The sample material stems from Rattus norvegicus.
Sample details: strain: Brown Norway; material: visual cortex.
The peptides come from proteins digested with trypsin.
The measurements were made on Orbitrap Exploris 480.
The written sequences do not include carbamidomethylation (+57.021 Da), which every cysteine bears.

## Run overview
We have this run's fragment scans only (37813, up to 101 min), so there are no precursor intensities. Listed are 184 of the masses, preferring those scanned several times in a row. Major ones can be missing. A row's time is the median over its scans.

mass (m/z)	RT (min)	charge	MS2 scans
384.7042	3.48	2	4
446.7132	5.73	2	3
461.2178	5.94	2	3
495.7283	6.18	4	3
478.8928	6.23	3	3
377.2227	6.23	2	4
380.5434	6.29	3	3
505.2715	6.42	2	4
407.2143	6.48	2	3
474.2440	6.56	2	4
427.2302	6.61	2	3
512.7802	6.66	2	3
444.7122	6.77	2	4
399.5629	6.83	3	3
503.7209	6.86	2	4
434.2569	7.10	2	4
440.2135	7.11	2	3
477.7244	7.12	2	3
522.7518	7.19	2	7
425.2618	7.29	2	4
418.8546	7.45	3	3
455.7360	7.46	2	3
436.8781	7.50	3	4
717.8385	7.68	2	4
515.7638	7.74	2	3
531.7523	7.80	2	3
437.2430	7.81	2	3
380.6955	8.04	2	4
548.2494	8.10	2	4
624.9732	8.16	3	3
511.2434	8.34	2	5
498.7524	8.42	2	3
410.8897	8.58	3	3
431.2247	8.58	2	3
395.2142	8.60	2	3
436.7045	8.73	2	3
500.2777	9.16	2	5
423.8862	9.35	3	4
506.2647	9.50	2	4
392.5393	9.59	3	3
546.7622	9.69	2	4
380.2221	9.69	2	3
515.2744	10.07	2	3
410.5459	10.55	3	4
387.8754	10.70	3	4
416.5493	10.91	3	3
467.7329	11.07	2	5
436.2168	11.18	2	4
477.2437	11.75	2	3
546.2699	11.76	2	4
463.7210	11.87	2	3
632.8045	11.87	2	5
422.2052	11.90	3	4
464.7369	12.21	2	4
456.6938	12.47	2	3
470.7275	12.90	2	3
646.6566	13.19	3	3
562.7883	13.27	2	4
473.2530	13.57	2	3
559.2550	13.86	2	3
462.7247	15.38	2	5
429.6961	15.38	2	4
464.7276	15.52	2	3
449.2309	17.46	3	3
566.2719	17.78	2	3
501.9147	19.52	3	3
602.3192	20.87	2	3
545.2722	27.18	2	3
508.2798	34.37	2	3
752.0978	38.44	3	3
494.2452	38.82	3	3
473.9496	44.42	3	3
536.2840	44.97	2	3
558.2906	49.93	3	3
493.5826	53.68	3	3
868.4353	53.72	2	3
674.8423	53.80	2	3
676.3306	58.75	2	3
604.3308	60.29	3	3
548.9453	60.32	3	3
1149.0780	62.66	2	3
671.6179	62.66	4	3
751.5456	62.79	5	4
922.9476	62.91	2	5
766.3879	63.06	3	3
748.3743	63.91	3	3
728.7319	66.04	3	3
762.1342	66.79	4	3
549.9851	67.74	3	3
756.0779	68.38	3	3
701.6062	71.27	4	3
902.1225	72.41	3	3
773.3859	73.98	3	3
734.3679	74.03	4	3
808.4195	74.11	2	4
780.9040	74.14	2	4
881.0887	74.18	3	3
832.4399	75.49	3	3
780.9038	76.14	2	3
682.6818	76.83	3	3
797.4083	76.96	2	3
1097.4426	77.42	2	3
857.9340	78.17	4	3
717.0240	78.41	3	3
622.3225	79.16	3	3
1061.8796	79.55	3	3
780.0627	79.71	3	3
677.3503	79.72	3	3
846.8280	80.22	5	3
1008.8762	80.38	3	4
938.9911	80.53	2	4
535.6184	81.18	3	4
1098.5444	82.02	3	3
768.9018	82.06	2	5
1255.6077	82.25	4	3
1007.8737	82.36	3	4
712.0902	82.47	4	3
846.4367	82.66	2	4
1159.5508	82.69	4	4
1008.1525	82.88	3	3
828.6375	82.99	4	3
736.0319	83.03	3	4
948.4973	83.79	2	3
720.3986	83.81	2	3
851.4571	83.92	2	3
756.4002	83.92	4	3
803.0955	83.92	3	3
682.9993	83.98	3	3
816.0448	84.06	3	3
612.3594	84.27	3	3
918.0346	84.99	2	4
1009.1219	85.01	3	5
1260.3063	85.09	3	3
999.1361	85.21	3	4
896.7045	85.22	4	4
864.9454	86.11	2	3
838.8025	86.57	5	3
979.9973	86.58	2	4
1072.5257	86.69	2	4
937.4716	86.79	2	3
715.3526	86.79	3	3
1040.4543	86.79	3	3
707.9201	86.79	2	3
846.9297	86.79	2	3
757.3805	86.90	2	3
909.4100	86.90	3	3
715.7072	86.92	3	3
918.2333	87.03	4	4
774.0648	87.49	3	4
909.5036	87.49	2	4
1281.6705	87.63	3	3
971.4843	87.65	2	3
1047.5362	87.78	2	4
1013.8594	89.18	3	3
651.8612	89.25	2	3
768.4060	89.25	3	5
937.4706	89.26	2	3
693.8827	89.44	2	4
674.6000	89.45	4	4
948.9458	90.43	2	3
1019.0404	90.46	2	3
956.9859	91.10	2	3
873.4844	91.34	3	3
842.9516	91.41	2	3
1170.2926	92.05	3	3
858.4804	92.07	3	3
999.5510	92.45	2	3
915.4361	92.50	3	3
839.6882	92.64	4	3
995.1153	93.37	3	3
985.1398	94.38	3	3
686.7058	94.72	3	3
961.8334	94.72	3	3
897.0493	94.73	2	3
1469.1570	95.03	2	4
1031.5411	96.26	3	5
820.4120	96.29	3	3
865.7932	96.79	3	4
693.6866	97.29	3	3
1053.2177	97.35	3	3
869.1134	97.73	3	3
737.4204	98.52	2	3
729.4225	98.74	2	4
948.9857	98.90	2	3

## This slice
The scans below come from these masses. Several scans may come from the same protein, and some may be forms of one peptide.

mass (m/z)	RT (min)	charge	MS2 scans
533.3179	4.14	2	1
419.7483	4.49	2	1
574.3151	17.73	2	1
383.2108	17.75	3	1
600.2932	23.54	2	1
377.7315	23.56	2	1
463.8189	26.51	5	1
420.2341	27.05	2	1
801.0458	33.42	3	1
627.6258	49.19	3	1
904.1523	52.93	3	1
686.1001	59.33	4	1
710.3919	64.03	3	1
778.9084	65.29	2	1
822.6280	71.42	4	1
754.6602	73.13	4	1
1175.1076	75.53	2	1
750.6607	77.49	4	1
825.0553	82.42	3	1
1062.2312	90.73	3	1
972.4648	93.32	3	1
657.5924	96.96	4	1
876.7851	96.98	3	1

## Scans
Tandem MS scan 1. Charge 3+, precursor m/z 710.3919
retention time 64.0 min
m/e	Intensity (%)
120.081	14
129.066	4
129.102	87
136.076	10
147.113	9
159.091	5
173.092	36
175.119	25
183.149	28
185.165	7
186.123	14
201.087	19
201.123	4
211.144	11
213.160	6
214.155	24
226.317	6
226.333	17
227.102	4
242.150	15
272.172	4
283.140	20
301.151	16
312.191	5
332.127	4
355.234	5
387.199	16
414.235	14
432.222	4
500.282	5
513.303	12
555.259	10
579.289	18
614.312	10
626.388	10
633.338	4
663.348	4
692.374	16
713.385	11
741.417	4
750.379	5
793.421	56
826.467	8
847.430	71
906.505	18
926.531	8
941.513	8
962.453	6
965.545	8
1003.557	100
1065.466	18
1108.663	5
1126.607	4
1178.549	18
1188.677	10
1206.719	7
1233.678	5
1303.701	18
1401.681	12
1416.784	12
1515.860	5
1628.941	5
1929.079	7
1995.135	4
Best candidate: AEN[Deamidated]GKLVNNGKPITIFQER
Conf.: 85%
Could also be: none found
Source protein: a variant or close relative of Glyceraldehyde-3-phosphate dehydrogenase (Gapdh, P04797)
Fragment matches: y8 (1003.56) | y6 (793.42) | a2 (173.09) | y1 (175.12) | b2 (201.09) | y7 (906.51) | y4 (579.29) | y5 (692.37) | internal-N[Deamidated]GK (301.15) | internal-N[Deamidated]GKL (414.24) | immonium F (120.08) | b7 (713.39) | b6 (614.31) | y10 (1188.68) | y17 (1929.08) | internal-PIT (312.19) | y3 (432.22)

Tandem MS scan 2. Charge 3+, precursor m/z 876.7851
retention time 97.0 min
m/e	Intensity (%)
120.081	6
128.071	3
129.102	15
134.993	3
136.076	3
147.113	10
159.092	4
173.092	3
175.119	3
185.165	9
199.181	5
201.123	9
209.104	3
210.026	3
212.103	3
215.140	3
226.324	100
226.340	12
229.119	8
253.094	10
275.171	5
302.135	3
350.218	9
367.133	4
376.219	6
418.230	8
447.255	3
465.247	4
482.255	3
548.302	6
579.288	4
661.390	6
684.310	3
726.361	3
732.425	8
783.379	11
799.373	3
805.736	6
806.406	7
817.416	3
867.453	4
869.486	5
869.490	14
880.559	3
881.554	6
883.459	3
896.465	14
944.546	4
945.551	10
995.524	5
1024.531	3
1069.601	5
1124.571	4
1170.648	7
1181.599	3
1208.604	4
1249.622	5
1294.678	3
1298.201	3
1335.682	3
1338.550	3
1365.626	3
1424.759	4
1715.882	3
Best candidate: VIHDNFGIMEGLMTTVHAITATQK isolated at M+1
Conf.: 99%
Could also be: none found
Source protein: a variant or close relative of Glyceraldehyde-3-phosphate dehydrogenase (Gapdh, P04797)
Fragment matches: y1-H2O (129.10) | b8 (896.47) | b7 (783.38) | y1 (147.11) | b3 (350.22) | a2 (185.17) | y7 (732.43) | y11 (1170.65) | y22^3 (805.74) | y6 (661.39) | y5 (548.30) | immonium F (120.08) | y3 (376.22) | y8 (869.49) | y2 (275.17) | y10 (1069.60) | b4 (465.25) | b5 (579.29) | internal-HDN (367.13) | b6 (726.36) | y4 (447.26)

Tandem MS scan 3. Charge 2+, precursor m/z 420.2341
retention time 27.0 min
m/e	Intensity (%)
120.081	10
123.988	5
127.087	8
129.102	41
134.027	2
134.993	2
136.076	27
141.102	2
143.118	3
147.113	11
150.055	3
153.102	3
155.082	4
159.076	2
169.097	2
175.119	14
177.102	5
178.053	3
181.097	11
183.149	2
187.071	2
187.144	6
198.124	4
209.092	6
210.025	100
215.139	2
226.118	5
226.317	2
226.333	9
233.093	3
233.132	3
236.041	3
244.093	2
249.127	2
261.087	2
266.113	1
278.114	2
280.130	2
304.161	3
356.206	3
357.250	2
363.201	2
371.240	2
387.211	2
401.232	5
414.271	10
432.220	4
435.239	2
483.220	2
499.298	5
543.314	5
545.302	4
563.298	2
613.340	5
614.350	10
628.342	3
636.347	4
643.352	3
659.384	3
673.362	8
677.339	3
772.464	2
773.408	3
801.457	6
Best candidate: QPAEGPLK
Conf.: 55%
Could also be: QAPEGPLK (prob. 15%)
These differ by one swap of neighbours.
Fragment matches for the leading candidate: y1-H2O (129.10) | y1 (147.11) | y6 (614.35) | y4 (414.27) | b2-NH3 (209.09) | y5 (543.31) | b2 (226.12) | a2 (198.12) | y7^2 (356.21) | y3 (357.25) | b5 (483.22) | b3-NH3 (280.13)

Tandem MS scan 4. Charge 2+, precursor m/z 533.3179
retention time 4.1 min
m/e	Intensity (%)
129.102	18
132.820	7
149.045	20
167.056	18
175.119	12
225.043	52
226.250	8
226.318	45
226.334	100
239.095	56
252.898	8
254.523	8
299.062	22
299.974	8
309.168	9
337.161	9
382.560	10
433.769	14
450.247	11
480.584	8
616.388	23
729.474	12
Best candidate: AGAHLKGGAKR
Conf.: 90%
Could also be: none found
Source protein: Glyceraldehyde-3-phosphate dehydrogenase (Gapdh, P04797)
Fragment matches: y6 (616.39) | y8^2 (433.77) | y7 (729.47) | y1 (175.12) | b5 (450.25) | b4 (337.16) | a4 (309.17)

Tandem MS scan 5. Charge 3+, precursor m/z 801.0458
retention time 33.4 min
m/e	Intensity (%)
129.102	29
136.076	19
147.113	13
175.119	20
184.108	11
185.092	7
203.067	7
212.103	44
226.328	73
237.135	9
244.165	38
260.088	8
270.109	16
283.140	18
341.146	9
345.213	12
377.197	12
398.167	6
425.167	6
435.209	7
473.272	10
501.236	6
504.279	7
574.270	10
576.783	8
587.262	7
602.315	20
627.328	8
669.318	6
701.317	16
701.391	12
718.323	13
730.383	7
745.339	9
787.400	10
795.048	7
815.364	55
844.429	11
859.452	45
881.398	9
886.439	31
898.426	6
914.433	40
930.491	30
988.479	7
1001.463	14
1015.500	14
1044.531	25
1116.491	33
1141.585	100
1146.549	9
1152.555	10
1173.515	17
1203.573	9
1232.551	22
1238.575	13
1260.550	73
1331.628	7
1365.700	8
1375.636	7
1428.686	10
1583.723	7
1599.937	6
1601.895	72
Best candidate: ANRTEENVSDGSPNAGTVEQTPK
Conf.: 99%
Could also be: none found
Source protein: Cyclin-dependent kinase inhibitor 1B (Cdkn1b, A0ABK0LCD0)
Fragment matches: y11 (1141.59) | b12 (1260.55) | b7 (815.36) | y8 (859.45) | internal-PN (212.10) | b8 (914.43) | y2 (244.17) | b10 (1116.49) | a8 (886.44) | y9 (930.49) | y1-H2O (129.10) | y10 (1044.53) | a12 (1232.55) | y5 (602.32) | internal-PNA (283.14) | b11 (1173.52) | b6 (701.32) | b9 (1001.46) | y1 (147.11) | y3 (345.21) | internal-PN-CO (184.11) | y4 (473.27) | internal-SDG (260.09) | parent-H2O^3 (795.05) | b11^2 (587.26) | internal-SP (185.09) | internal-SD (203.07) | b9^2 (501.24)

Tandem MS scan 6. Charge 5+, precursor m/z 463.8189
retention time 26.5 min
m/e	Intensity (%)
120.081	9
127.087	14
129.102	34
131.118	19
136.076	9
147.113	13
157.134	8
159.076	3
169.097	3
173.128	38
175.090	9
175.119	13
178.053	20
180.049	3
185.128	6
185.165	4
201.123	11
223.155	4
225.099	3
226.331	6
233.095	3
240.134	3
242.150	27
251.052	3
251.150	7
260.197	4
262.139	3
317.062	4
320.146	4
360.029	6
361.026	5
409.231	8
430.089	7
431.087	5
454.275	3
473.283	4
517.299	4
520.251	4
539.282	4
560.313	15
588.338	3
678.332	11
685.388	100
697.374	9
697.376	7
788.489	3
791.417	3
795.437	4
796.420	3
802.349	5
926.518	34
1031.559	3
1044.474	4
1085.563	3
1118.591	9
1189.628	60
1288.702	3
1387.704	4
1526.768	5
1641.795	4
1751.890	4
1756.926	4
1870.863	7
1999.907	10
Best candidate: IAMENDDGRTEEEKHSAVQR
Conf.: 90%
Could also be: none found
Source protein: Ataxin 2-like (Atxn2l, A0A0G2JYE0)
Fragment matches: y5 (560.31) | y1 (175.12) | y17 (1999.91) | y6 (697.37) | a2 (157.13) | y16 (1870.86) | b2 (185.13) | y13 (1526.77) | y4 (473.28) | y14 (1641.80)

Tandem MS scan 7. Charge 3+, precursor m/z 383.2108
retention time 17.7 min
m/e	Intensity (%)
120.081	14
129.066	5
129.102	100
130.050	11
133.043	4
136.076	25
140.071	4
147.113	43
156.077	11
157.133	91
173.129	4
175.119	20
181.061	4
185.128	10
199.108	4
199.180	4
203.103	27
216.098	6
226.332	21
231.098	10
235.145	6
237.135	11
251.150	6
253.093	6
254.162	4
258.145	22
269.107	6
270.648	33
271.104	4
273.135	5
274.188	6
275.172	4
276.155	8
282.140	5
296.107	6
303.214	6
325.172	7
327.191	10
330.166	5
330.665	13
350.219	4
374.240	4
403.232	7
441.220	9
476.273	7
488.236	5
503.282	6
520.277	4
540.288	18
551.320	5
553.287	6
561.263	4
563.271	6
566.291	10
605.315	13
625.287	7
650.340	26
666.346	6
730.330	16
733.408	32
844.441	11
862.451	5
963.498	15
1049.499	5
Best candidate: AITEKETVEK
Conf.: 99%
Could also be: none found
Source protein: Secretogranin-3 (Scg3, P47868)
Fragment matches: y1-H2O (129.10) | a2 (157.13) | y1 (147.11) | y6 (733.41) | y2-H2O (258.15) | y8 (963.50) | y5 (605.32) | y7-H2O (844.44) | b2 (185.13) | y2 (276.16) | y4 (476.27) | internal-ETV (330.17) | internal-TEKE (488.24) | y7 (862.45)

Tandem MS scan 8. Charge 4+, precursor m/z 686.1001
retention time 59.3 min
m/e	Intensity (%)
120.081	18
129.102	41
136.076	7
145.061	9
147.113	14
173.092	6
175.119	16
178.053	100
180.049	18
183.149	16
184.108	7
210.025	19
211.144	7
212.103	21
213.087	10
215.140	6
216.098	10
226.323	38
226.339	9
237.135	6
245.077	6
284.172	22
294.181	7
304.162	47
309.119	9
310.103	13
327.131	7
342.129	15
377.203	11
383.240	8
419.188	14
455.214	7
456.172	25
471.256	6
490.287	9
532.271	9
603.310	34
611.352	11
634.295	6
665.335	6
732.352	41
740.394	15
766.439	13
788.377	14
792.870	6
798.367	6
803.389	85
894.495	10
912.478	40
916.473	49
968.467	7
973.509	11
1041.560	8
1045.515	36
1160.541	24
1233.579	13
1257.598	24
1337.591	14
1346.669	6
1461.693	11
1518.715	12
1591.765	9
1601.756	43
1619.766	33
Best candidate: KVQDDPDGLHQLDGTPLTAEDIVHK
Conf.: 99%
Could also be: none found
Source protein: Secretogranin-3 (Scg3, P47868)
Fragment matches: b15-H2O (1601.76) | y1-H2O (129.10) | y8 (912.48) | b15 (1619.77) | y23^2 (1257.60) | y2 (284.17) | y6 (740.39) | y1 (147.11) | b8-H2O^2 (419.19) | b11 (1233.58) | b14 (1518.72) | b13 (1461.69) | y5 (611.35) | a15 (1591.77) | y3 (383.24) | b2-NH3 (211.14) | b9 (968.47) | b12 (1346.67) | b7 (798.37) | b4 (471.26)
Probable co-eluting peptide: NPDELAEALDER [z=2] - y1 (175.12) | b2 (212.10) | y2 (304.16) | b3 (327.13) | b4 (456.17) | y4 (532.27) | y5 (603.31) | y6 (732.35) | y7 (803.39) | y8 (916.47) | y9 (1045.52) | y10 (1160.54)

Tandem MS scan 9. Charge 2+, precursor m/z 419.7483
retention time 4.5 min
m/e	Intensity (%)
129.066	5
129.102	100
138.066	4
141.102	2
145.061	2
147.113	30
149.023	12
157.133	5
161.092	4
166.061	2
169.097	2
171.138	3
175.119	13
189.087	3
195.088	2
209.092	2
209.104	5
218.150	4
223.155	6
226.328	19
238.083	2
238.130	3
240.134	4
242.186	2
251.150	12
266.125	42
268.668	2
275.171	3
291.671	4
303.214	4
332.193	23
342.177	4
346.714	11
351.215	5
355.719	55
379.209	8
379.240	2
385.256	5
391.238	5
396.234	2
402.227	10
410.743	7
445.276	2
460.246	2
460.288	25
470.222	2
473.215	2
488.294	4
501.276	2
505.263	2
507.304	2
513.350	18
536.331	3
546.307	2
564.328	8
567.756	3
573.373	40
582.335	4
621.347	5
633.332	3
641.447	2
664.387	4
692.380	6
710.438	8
Best candidate: GAHLKGGAK
Conf.: 99%
Could also be: none found
Source protein: Glyceraldehyde-3-phosphate dehydrogenase (Gapdh, P04797)
Fragment matches: y1-H2O (129.10) | y7^2 (355.72) | b3 (266.13) | y6 (573.37) | y1 (147.11) | y5 (460.29) | y4 (332.19) | internal-HL (251.15) | b4 (379.21) | b6 (564.33) | parent-H2O^2 (410.74) | b8 (692.38) | internal-HL-CO (223.16) | y8^2 (391.24) | b2 (129.07) | internal-AH (209.10) | a4 (351.22) | b7 (621.35) | y2 (218.15) | a8 (664.39) | a3 (238.13) | y3 (275.17) | a6 (536.33) | b5 (507.30) | internal-LK (242.19)

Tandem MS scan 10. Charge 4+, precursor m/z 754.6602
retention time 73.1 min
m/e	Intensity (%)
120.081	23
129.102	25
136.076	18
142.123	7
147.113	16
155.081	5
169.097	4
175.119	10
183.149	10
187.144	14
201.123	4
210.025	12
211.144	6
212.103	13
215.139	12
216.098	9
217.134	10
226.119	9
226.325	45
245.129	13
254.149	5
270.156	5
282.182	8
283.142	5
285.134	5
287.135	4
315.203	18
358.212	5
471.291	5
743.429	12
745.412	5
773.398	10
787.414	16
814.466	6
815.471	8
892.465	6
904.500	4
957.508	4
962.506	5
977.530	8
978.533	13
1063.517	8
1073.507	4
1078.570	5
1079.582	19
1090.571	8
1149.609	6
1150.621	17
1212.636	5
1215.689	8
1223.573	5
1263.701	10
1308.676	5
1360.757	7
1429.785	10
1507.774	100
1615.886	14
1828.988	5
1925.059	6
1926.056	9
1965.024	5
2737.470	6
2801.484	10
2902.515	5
Best candidate: LTGM[Oxidation]AFRVPTPNVSVVDLTCRLEKPAK
Conf.: 90%
Could also be: none found
Source protein: Glyceraldehyde-3-phosphate dehydrogenase (Gapdh, P04797)
Fragment matches: y1-H2O (129.10) | immonium F (120.08) | y3 (315.20) | y1 (147.11) | a2 (187.14) | y14 (1615.89) | b2 (215.14) | y25 (2801.48) | y12 (1429.79) | y22^2 (1263.70) | y17 (1926.06) | b10 (1090.57) | y10 (1215.69) | y25-CH4SO (2737.47) | b8 (892.47) | y16 (1828.99) | y26 (2902.52) | b3-H2O (254.15) | y2-NH3 (201.12) | b18^2 (957.51)

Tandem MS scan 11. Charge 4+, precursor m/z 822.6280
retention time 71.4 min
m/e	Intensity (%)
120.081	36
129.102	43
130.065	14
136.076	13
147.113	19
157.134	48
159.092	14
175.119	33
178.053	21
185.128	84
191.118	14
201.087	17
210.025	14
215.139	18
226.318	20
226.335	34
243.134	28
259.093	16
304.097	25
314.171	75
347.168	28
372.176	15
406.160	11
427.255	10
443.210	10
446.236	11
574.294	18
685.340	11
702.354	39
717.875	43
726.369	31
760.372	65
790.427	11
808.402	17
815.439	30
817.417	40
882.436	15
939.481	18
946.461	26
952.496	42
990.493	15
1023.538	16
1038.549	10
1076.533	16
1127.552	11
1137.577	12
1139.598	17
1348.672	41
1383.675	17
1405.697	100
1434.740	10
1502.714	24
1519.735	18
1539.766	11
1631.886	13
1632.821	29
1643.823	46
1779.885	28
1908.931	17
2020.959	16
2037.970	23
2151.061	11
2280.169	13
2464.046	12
Best candidate: DGMVSFHDNPEKYNNPAMLHNIDQEMLK
Conf.: 60%
Could also be: none found
Source protein: COP9 signalosome complex subunit 3 (Cops3, Q68FW9), if the peptide is right
Fragment matches: y1-H2O (129.10) | immonium F (120.08) | b3 (304.10) | y1 (147.11) | y8 (990.49) | immonium Y (136.08) | y9 (1127.55) | y13 (1539.77)
Probable co-eluting peptide: AAGTGFTVNVPWNGPR [z=2] - y1 (175.12) | y6 (726.37) | y8 (939.48) | y9 (1038.55) | y10 (1139.60)

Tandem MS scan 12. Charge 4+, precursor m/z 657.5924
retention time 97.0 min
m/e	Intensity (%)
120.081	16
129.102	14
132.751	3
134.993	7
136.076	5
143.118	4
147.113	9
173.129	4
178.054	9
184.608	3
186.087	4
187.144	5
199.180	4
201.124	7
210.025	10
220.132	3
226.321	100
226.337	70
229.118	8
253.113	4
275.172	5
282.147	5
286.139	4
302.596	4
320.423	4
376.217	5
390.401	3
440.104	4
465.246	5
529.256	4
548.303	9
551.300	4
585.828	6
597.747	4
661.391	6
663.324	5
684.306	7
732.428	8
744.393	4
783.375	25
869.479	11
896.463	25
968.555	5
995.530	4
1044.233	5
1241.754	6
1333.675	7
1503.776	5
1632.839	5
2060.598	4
Best candidate: VIHDNFGIMEGLMTTVHAITATQK
Conf.: 90%
Could also be: none found
Source protein: a variant or close relative of Glyceraldehyde-3-phosphate dehydrogenase (Gapdh, P04797)
Fragment matches: b7 (783.38) | b8 (896.46) | immonium F (120.08) | y1-H2O (129.10) | y8 (869.48) | y5 (548.30) | y1 (147.11) | y7 (732.43) | y6 (661.39) | y11^2 (585.83) | y9 (968.56) | y3 (376.22) | b4 (465.25) | y2 (275.17)

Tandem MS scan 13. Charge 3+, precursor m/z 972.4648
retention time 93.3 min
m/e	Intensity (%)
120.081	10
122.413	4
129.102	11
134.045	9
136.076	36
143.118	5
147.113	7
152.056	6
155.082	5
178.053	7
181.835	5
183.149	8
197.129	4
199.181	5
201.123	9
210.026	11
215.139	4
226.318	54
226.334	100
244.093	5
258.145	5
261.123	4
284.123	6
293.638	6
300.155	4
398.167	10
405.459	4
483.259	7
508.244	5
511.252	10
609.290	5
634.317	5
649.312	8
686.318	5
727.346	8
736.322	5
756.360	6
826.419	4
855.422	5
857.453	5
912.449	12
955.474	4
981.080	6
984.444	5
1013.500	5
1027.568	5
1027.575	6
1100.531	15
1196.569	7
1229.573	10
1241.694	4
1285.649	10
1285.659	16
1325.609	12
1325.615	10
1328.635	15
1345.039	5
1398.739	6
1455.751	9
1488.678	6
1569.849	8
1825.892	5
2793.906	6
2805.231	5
Best candidate: DPANIKWGDAGAEYVVESTGVFTTMEK
Conf.: 99%
Could also be: none found
Source protein: Glyceraldehyde-3-phosphate dehydrogenase (Gapdh, P04797)
Fragment matches: immonium Y (136.08) | y12 (1328.64) | y10 (1100.53) | y8 (912.45) | y1-H2O (129.10) | y11 (1229.57) | b13 (1325.62) | b4 (398.17) | immonium F (120.08) | b5 (511.25) | a5 (483.26) | y1 (147.11) | b12 (1196.57) | b3 (284.12) | b14 (1488.68) | y6 (756.36) | b14-NH3^2 (736.32) | y9 (1013.50) | internal-GDA (244.09) | y4 (508.24) | y5 (609.29) | y7 (855.42) | y2-H2O (258.15)

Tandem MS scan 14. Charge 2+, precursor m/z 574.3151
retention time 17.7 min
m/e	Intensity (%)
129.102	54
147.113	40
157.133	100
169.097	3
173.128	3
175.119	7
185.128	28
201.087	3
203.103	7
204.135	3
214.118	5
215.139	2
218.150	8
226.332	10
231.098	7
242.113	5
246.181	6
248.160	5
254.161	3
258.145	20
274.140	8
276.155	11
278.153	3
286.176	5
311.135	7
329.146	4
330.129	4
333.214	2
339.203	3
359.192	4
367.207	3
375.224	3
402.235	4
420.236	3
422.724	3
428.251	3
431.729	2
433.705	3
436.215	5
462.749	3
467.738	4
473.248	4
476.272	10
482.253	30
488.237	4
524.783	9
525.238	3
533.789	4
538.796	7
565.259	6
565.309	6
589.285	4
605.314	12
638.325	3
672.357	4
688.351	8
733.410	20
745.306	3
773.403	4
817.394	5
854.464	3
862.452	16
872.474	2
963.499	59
The same neutral mass as scan 7, at another charge and at about the same time. Recurring here: scan 7's b2, y1, y2, y4, y5, y6, y7 and y8.
Best candidate: AITEKETVEK
Conf.: 99%
Could also be: none found
Source protein: Secretogranin-3 (Scg3, P47868)
Fragment matches: a2 (157.13) | y8 (963.50) | y1-H2O (129.10) | y1 (147.11) | y8^2 (482.25) | b2 (185.13) | y6 (733.41) | y2-H2O (258.15) | y7 (862.45) | y5 (605.31) | y2 (276.16) | y4 (476.27) | internal-TE-CO (203.10) | internal-TE (231.10) | y9^2 (538.80) | parent-H2O^2 (565.31) | b3 (286.18) | b7 (773.40) | internal-TEKE (488.24) | internal-TEK (359.19) | y8-H2O^2 (473.25) | b6 (672.36) | y6^2 (367.21) | y3 (375.22) | b8-H2O (854.46) | y7-H2O^2 (422.72) | internal-IT (215.14) | y7^2 (431.73) | b8 (872.47)

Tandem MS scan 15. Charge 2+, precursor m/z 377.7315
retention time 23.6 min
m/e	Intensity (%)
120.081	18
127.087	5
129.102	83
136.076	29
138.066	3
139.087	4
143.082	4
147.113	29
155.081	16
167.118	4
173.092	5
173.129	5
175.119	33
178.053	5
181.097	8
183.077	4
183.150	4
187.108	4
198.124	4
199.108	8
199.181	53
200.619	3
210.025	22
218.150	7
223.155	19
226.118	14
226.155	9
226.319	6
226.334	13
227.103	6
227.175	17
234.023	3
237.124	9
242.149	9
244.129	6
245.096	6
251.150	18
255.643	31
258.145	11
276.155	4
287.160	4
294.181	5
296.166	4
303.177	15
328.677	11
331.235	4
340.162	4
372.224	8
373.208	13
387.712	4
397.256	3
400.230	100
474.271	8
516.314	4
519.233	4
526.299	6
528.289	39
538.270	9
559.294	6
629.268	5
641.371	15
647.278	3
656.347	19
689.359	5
Best candidate: LLQPGAR
Conf.: 99%
Could also be: none found
Source protein: Catechol O-methyltransferase (Comt, P22734)
Fragment matches: y4 (400.23) | a2 (199.18) | y5 (528.29) | y1 (175.12) | b2 (227.18) | y3 (303.18) | y6 (641.37) | internal-PGA (226.12) | y4^2 (200.62)

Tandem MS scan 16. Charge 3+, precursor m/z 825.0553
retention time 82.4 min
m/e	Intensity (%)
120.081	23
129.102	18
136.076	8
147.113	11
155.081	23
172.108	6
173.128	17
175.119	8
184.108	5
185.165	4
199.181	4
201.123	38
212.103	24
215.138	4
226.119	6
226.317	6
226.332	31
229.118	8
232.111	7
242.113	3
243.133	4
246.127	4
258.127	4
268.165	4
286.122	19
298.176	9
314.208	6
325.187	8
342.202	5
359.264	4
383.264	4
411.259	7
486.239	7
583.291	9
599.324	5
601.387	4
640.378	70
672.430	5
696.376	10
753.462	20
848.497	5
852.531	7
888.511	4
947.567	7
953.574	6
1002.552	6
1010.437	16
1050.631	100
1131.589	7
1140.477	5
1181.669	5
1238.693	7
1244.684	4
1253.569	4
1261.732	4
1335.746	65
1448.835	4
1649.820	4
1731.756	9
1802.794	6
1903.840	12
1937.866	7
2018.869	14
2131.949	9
Best candidate: LDILDTAGQEEFGAMREQYMR
Conf.: 90%
Could also be: none found
Source protein: RCG40097 (Rras2, F7ESH4)
Fragment matches: a2 (201.12) | immonium F (120.08) | y17 (2018.87) | y16 (1903.84) | y18 (2131.95) | y14 (1731.76) | b2 (229.12) | immonium Y (136.08) | y1 (175.12) | a3 (314.21) | y15 (1802.79) | b3 (342.20)
Probable co-eluting peptide: TVIPGMPTVIPPGLTR [z=2] - b4 (411.26) | b6 (599.32) | y6 (640.38) | b7 (696.38) | y7 (753.46) | y8 (852.53) | y9 (953.57) | y10 (1050.63) | y11 (1181.67) | y12 (1238.69) | y13 (1335.75) | y14 (1448.84)

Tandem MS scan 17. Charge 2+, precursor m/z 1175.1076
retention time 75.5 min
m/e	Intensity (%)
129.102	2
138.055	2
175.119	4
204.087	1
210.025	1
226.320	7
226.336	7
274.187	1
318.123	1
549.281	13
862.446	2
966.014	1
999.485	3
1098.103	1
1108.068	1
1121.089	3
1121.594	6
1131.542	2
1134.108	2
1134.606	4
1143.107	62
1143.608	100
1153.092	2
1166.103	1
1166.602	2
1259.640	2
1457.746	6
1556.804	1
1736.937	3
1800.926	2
Best candidate: LTGM[Oxidation]AFRVPTPNVSVVDLTCR
Conf.: 90%
Could also be: none found
Source protein: Glyceraldehyde-3-phosphate dehydrogenase (Gapdh, P04797) (or a close relative)
Fragment matches: parent-CH4SO^2 isotope (1143.61) | parent-CH4SO^2 (1143.11) | y4 (549.28) | y13 (1457.75) | y1 (175.12) | b17-CH4SO (1736.94) | b17 (1800.93) | parent-NH3^2 (1166.60) | y11 (1259.64) | y7 (862.45) | y17^2 (966.01) | y2-NH3 (318.12) | y14 (1556.80) | parent-H2O^2 (1166.10)

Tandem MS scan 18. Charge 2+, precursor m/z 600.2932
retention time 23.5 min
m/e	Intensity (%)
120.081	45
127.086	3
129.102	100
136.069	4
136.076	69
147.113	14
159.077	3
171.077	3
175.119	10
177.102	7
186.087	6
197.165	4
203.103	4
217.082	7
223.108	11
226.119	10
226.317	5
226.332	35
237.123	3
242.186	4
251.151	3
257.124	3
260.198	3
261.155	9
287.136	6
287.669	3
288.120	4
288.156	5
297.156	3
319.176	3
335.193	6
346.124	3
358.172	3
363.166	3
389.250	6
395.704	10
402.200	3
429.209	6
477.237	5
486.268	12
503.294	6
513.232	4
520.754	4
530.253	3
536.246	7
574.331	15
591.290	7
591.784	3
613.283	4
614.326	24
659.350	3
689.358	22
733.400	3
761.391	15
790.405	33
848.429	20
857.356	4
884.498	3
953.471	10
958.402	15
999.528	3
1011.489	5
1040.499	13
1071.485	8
Best candidate: KLTDEYDSTK
Conf.: 99%
Could also be: none found
Source protein: Secretogranin-3 (Scg3, P47868)
Fragment matches: y1-H2O (129.10) | immonium Y (136.08) | y8 (958.40) | y1 (147.11) | y9 (1071.49) | parent-H2O^2 (591.29) | y9^2 (536.25) | y3 (335.19) | y5 (613.28) | y7 (857.36) | b2 (242.19) | parent-NH3^2 (591.78) | internal-TDE (346.12)
Probable co-eluting peptide: KTGQAAGFSYTDANKNK [z=3] - y2 (261.16) | y3 (389.25) | b5 (486.27) | y4 (503.29) | y5 (574.33) | b7 (614.33) | y6 (689.36) | b8 (761.39) | y7 (790.41) | b9 (848.43) | y8 (953.47) | b10 (1011.49) | y9 (1040.50)

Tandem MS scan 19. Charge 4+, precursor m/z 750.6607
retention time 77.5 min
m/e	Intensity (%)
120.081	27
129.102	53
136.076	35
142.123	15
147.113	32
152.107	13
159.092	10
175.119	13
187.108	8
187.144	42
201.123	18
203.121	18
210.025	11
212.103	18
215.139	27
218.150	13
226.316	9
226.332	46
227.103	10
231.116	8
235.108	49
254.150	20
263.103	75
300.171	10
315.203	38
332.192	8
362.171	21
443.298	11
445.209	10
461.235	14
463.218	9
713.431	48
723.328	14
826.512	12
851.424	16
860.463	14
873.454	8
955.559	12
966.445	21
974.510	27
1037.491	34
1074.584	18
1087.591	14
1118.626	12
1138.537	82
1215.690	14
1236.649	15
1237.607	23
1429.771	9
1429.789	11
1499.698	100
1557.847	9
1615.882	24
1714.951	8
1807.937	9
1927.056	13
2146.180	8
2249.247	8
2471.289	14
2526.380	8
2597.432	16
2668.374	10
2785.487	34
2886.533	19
Against scan 10, this peptide measures about 16.00 Da lighter. Recurring here: scan 10's b2, y1, y3, y10, y12 and y14. Moved by the same mass: scan 10's b10 to 1074.58, y25 to 2785.49, y26 to 2886.53.
Best candidate: LTGMAFRVPTPNVSVVDLTCRLEKPAK
Conf.: 99%
Could also be: none found
Source protein: Glyceraldehyde-3-phosphate dehydrogenase (Gapdh, P04797)
Fragment matches: y1-H2O (129.10) | a2 (187.14) | y3 (315.20) | y25 (2785.49) | y1 (147.11) | immonium F (120.08) | b2 (215.14) | y14 (1615.88) | b3-H2O (254.15) | y26 (2886.53) | b10 (1074.58) | y2-NH3 (201.12) | y23 (2597.43) | y10 (1215.69) | y2 (218.15) | y12 (1429.79) | y4 (443.30) | b24-NH3 (2668.37) | y22 (2526.38) | y15 (1714.95)
Probable co-eluting peptide: GYYYEIPSIGAIR [z=2] - y1 (175.12) | y7 (713.43) | y8 (826.51) | y9 (955.56) | y10 (1118.63)

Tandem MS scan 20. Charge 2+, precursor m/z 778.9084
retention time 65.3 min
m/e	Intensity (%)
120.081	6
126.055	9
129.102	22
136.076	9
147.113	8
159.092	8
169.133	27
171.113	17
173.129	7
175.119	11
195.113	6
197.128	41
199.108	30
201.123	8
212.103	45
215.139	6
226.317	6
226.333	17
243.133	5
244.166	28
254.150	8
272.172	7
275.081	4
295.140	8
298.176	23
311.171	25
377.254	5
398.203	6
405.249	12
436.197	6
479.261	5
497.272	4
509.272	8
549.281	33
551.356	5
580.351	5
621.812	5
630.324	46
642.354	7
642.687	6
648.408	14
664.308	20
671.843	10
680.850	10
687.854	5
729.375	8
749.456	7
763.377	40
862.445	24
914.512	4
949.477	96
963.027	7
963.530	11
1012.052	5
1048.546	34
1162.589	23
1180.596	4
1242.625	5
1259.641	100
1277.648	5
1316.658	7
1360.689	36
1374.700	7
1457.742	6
Against scan 17, this peptide measures about 792.40 Da lighter. The peaks in common include scan 17's y1, y4, y7, y11 and y13.
Best candidate: VPTPNVSVVDLTCR
Conf.: 99%
Could also be: none found
Source protein: Glyceraldehyde-3-phosphate dehydrogenase (Gapdh, P04797) (or a close relative)
Fragment matches: y11 (1259.64) | y8 (949.48) | y11^2 (630.32) | internal-PN (212.10) | b2 (197.13) | y6 (763.38) | y12 (1360.69) | y9 (1048.55) | y4 (549.28) | internal-PT (199.11) | a2 (169.13) | internal-PNV (311.17) | y7 (862.45) | y10 (1162.59) | b3 (298.18) | y5 (664.31) | internal-PT-CO (171.11) | y1 (175.12) | y12-H2O^2 (671.84) | y12^2 (680.85) | y13^2 (729.38) | b5 (509.27) | y13 (1457.74) | internal-LT (215.14) | internal-PNVS (398.20) | y3 (436.20) | y11-NH3^2 (621.81) | y11-NH3 (1242.63) | internal-PNVSV (497.27)

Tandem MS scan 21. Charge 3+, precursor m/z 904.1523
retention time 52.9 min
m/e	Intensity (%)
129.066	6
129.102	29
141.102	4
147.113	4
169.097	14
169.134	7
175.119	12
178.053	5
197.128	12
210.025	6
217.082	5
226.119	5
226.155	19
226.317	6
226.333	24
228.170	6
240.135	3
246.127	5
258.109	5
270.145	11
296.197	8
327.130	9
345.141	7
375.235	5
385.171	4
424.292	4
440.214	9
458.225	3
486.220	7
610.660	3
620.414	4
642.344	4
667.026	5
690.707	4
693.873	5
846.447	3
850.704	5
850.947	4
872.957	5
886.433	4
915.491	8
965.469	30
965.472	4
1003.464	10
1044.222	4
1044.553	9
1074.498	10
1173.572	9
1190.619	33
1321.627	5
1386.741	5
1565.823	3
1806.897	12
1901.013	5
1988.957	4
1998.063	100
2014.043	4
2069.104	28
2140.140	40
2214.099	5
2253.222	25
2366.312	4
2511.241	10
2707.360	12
Best candidate: GAESILAAPAPQQHQERPGAVAIGSVR
Conf.: 90%
Could also be: none found
Source protein: Ataxin 2-like (Atxn2l, A0A0G2JYE0)
Fragment matches: y19 (1998.06) | y21 (2140.14) | y20 (2069.10) | y22 (2253.22) | y1 (175.12) | b4-H2O (327.13) | b5-H2O (440.21) | y17^2 (915.49) | b4 (345.14) | b2 (129.07) | b3 (258.11) | internal-PGA (226.12) | y18 (1901.01) | b7 (642.34) | y23 (2366.31) | b5 (458.23) | internal-AAP (240.14)

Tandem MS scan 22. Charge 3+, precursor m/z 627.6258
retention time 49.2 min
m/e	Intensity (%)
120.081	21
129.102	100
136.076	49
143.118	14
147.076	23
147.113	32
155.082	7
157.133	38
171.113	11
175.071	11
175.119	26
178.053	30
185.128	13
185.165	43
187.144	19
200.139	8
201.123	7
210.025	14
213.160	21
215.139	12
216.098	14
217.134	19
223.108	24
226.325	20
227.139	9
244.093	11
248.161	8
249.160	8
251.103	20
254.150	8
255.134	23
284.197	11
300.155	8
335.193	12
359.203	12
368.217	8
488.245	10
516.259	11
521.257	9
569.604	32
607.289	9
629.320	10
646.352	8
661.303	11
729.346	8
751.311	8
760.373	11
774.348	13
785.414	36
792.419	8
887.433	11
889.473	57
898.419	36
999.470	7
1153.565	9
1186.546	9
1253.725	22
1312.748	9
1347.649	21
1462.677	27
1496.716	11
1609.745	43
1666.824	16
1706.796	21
Best candidate: SSPFDNRLNVDDADSTK
Conf.: 99%
Could also be: none found
Source protein: Secretogranin-3 (Scg3, P47868)
Fragment matches: y1-H2O (129.10) | y14 (1609.75) | y1 (147.11) | y15^3 (569.60) | y13 (1462.68) | a2 (147.08) | immonium F (120.08) | y12 (1347.65) | y15 (1706.80) | y3 (335.19) | b2 (175.07) | y5 (521.26) | y7 (751.31) | y2 (248.16)
Probable co-eluting peptide: VIAVNEVGSSHPSLPSER [z=3] - y1 (175.12) | b2 (213.16) | b3 (284.20) | y4 (488.25) | y7 (785.41) | y11 (1153.57)

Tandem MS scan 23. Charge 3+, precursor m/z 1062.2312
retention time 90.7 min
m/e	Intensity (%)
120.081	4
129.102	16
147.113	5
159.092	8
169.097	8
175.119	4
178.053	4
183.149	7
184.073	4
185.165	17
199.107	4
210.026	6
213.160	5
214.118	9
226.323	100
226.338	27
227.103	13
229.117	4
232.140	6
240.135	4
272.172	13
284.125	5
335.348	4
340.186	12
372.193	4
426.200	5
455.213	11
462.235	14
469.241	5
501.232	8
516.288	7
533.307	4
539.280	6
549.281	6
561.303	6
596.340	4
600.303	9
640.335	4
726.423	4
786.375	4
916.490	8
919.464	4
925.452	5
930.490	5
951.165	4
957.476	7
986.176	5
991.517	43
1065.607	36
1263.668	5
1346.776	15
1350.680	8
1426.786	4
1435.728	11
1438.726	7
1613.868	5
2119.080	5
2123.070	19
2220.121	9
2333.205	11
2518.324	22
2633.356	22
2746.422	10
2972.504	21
Best candidate: VIPELN[Deamidated]GKLTGMAFRVPTPNVSVVDLTCR
Conf.: 85%
Could also be: none found
Source protein: Glyceraldehyde-3-phosphate dehydrogenase (Gapdh, P04797) (or a close relative)
Fragment matches: y27^3 (991.52) | y24 (2633.36) | y23 (2518.32) | y27 (2972.50) | a2 (185.17) | internal-IPE (340.19) | y21 (2333.21) | internal-PELN[Deamidated] (455.21) | y25 (2746.42) | y20 (2220.12) | y4 (549.28) | b2 (213.16) | y19 (2119.08) | y16^2 (930.49) | y1 (175.12) | internal-PNVSVV (596.34) | immonium F (120.08)

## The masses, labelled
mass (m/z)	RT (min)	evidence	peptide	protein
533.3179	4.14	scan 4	AGAHLKGGAKR	Gapdh
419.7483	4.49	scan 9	GAHLKGGAK	Gapdh
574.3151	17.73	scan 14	AITEKETVEK	Scg3
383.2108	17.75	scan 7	AITEKETVEK	Scg3
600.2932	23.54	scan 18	KLTDEYDSTK	Scg3
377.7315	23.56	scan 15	LLQPGAR	Comt
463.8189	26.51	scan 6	IAMENDDGRTEEEKHSAVQR	Atxn2l
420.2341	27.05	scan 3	QPAEGPLK (uncertain)	-
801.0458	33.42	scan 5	ANRTEENVSDGSPNAGTVEQTPK	Cdkn1b
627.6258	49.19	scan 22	SSPFDNRLNVDDADSTK	Scg3
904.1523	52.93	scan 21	GAESILAAPAPQQHQERPGAVAIGSVR	Atxn2l
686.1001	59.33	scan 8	KVQDDPDGLHQLDGTPLTAEDIVHK	Scg3
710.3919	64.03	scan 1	AEN[Deamidated]GKLVNNGKPITIFQER	a variant or close relative of Gapdh
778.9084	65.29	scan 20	VPTPNVSVVDLTCR	Gapdh (or a close relative)
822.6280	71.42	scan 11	DGMVSFHDNPEKYNNPAMLHNIDQEMLK (uncertain)	Cops3, if the peptide is right
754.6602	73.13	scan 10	LTGM[Oxidation]AFRVPTPNVSVVDLTCRLEKPAK	Gapdh
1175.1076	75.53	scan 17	LTGM[Oxidation]AFRVPTPNVSVVDLTCR	Gapdh (or a close relative)
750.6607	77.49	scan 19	LTGMAFRVPTPNVSVVDLTCRLEKPAK	Gapdh
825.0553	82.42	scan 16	LDILDTAGQEEFGAMREQYMR	Rras2
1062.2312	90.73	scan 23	VIPELN[Deamidated]GKLTGMAFRVPTPNVSVVDLTCR	Gapdh (or a close relative)
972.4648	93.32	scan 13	DPANIKWGDAGAEYVVESTGVFTTMEK	Gapdh
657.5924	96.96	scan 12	VIHDNFGIMEGLMTTVHAITATQK	a variant or close relative of Gapdh
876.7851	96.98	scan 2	VIHDNFGIMEGLMTTVHAITATQK isolated at M+1	a variant or close relative of Gapdh

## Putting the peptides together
- Scans 1, 2, 4, 9, 10, 12, 13, 17, 19, 20 and 23: 9 peptides of Glyceraldehyde-3-phosphate dehydrogenase (Gapdh, P04797) or of its close relatives.
- Scans 6 and 21: 2 peptides of Ataxin 2-like (Atxn2l, A0A0G2JYE0). These scans cover residues 72-98 and 311-330 of its 1096 residues.
- Scans 7, 8, 14, 18 and 22: 4 peptides of Secretogranin-3 (Scg3, P47868). These scans cover residues 83-92, 99-115, 118-127 and 133-157 of its 471 residues.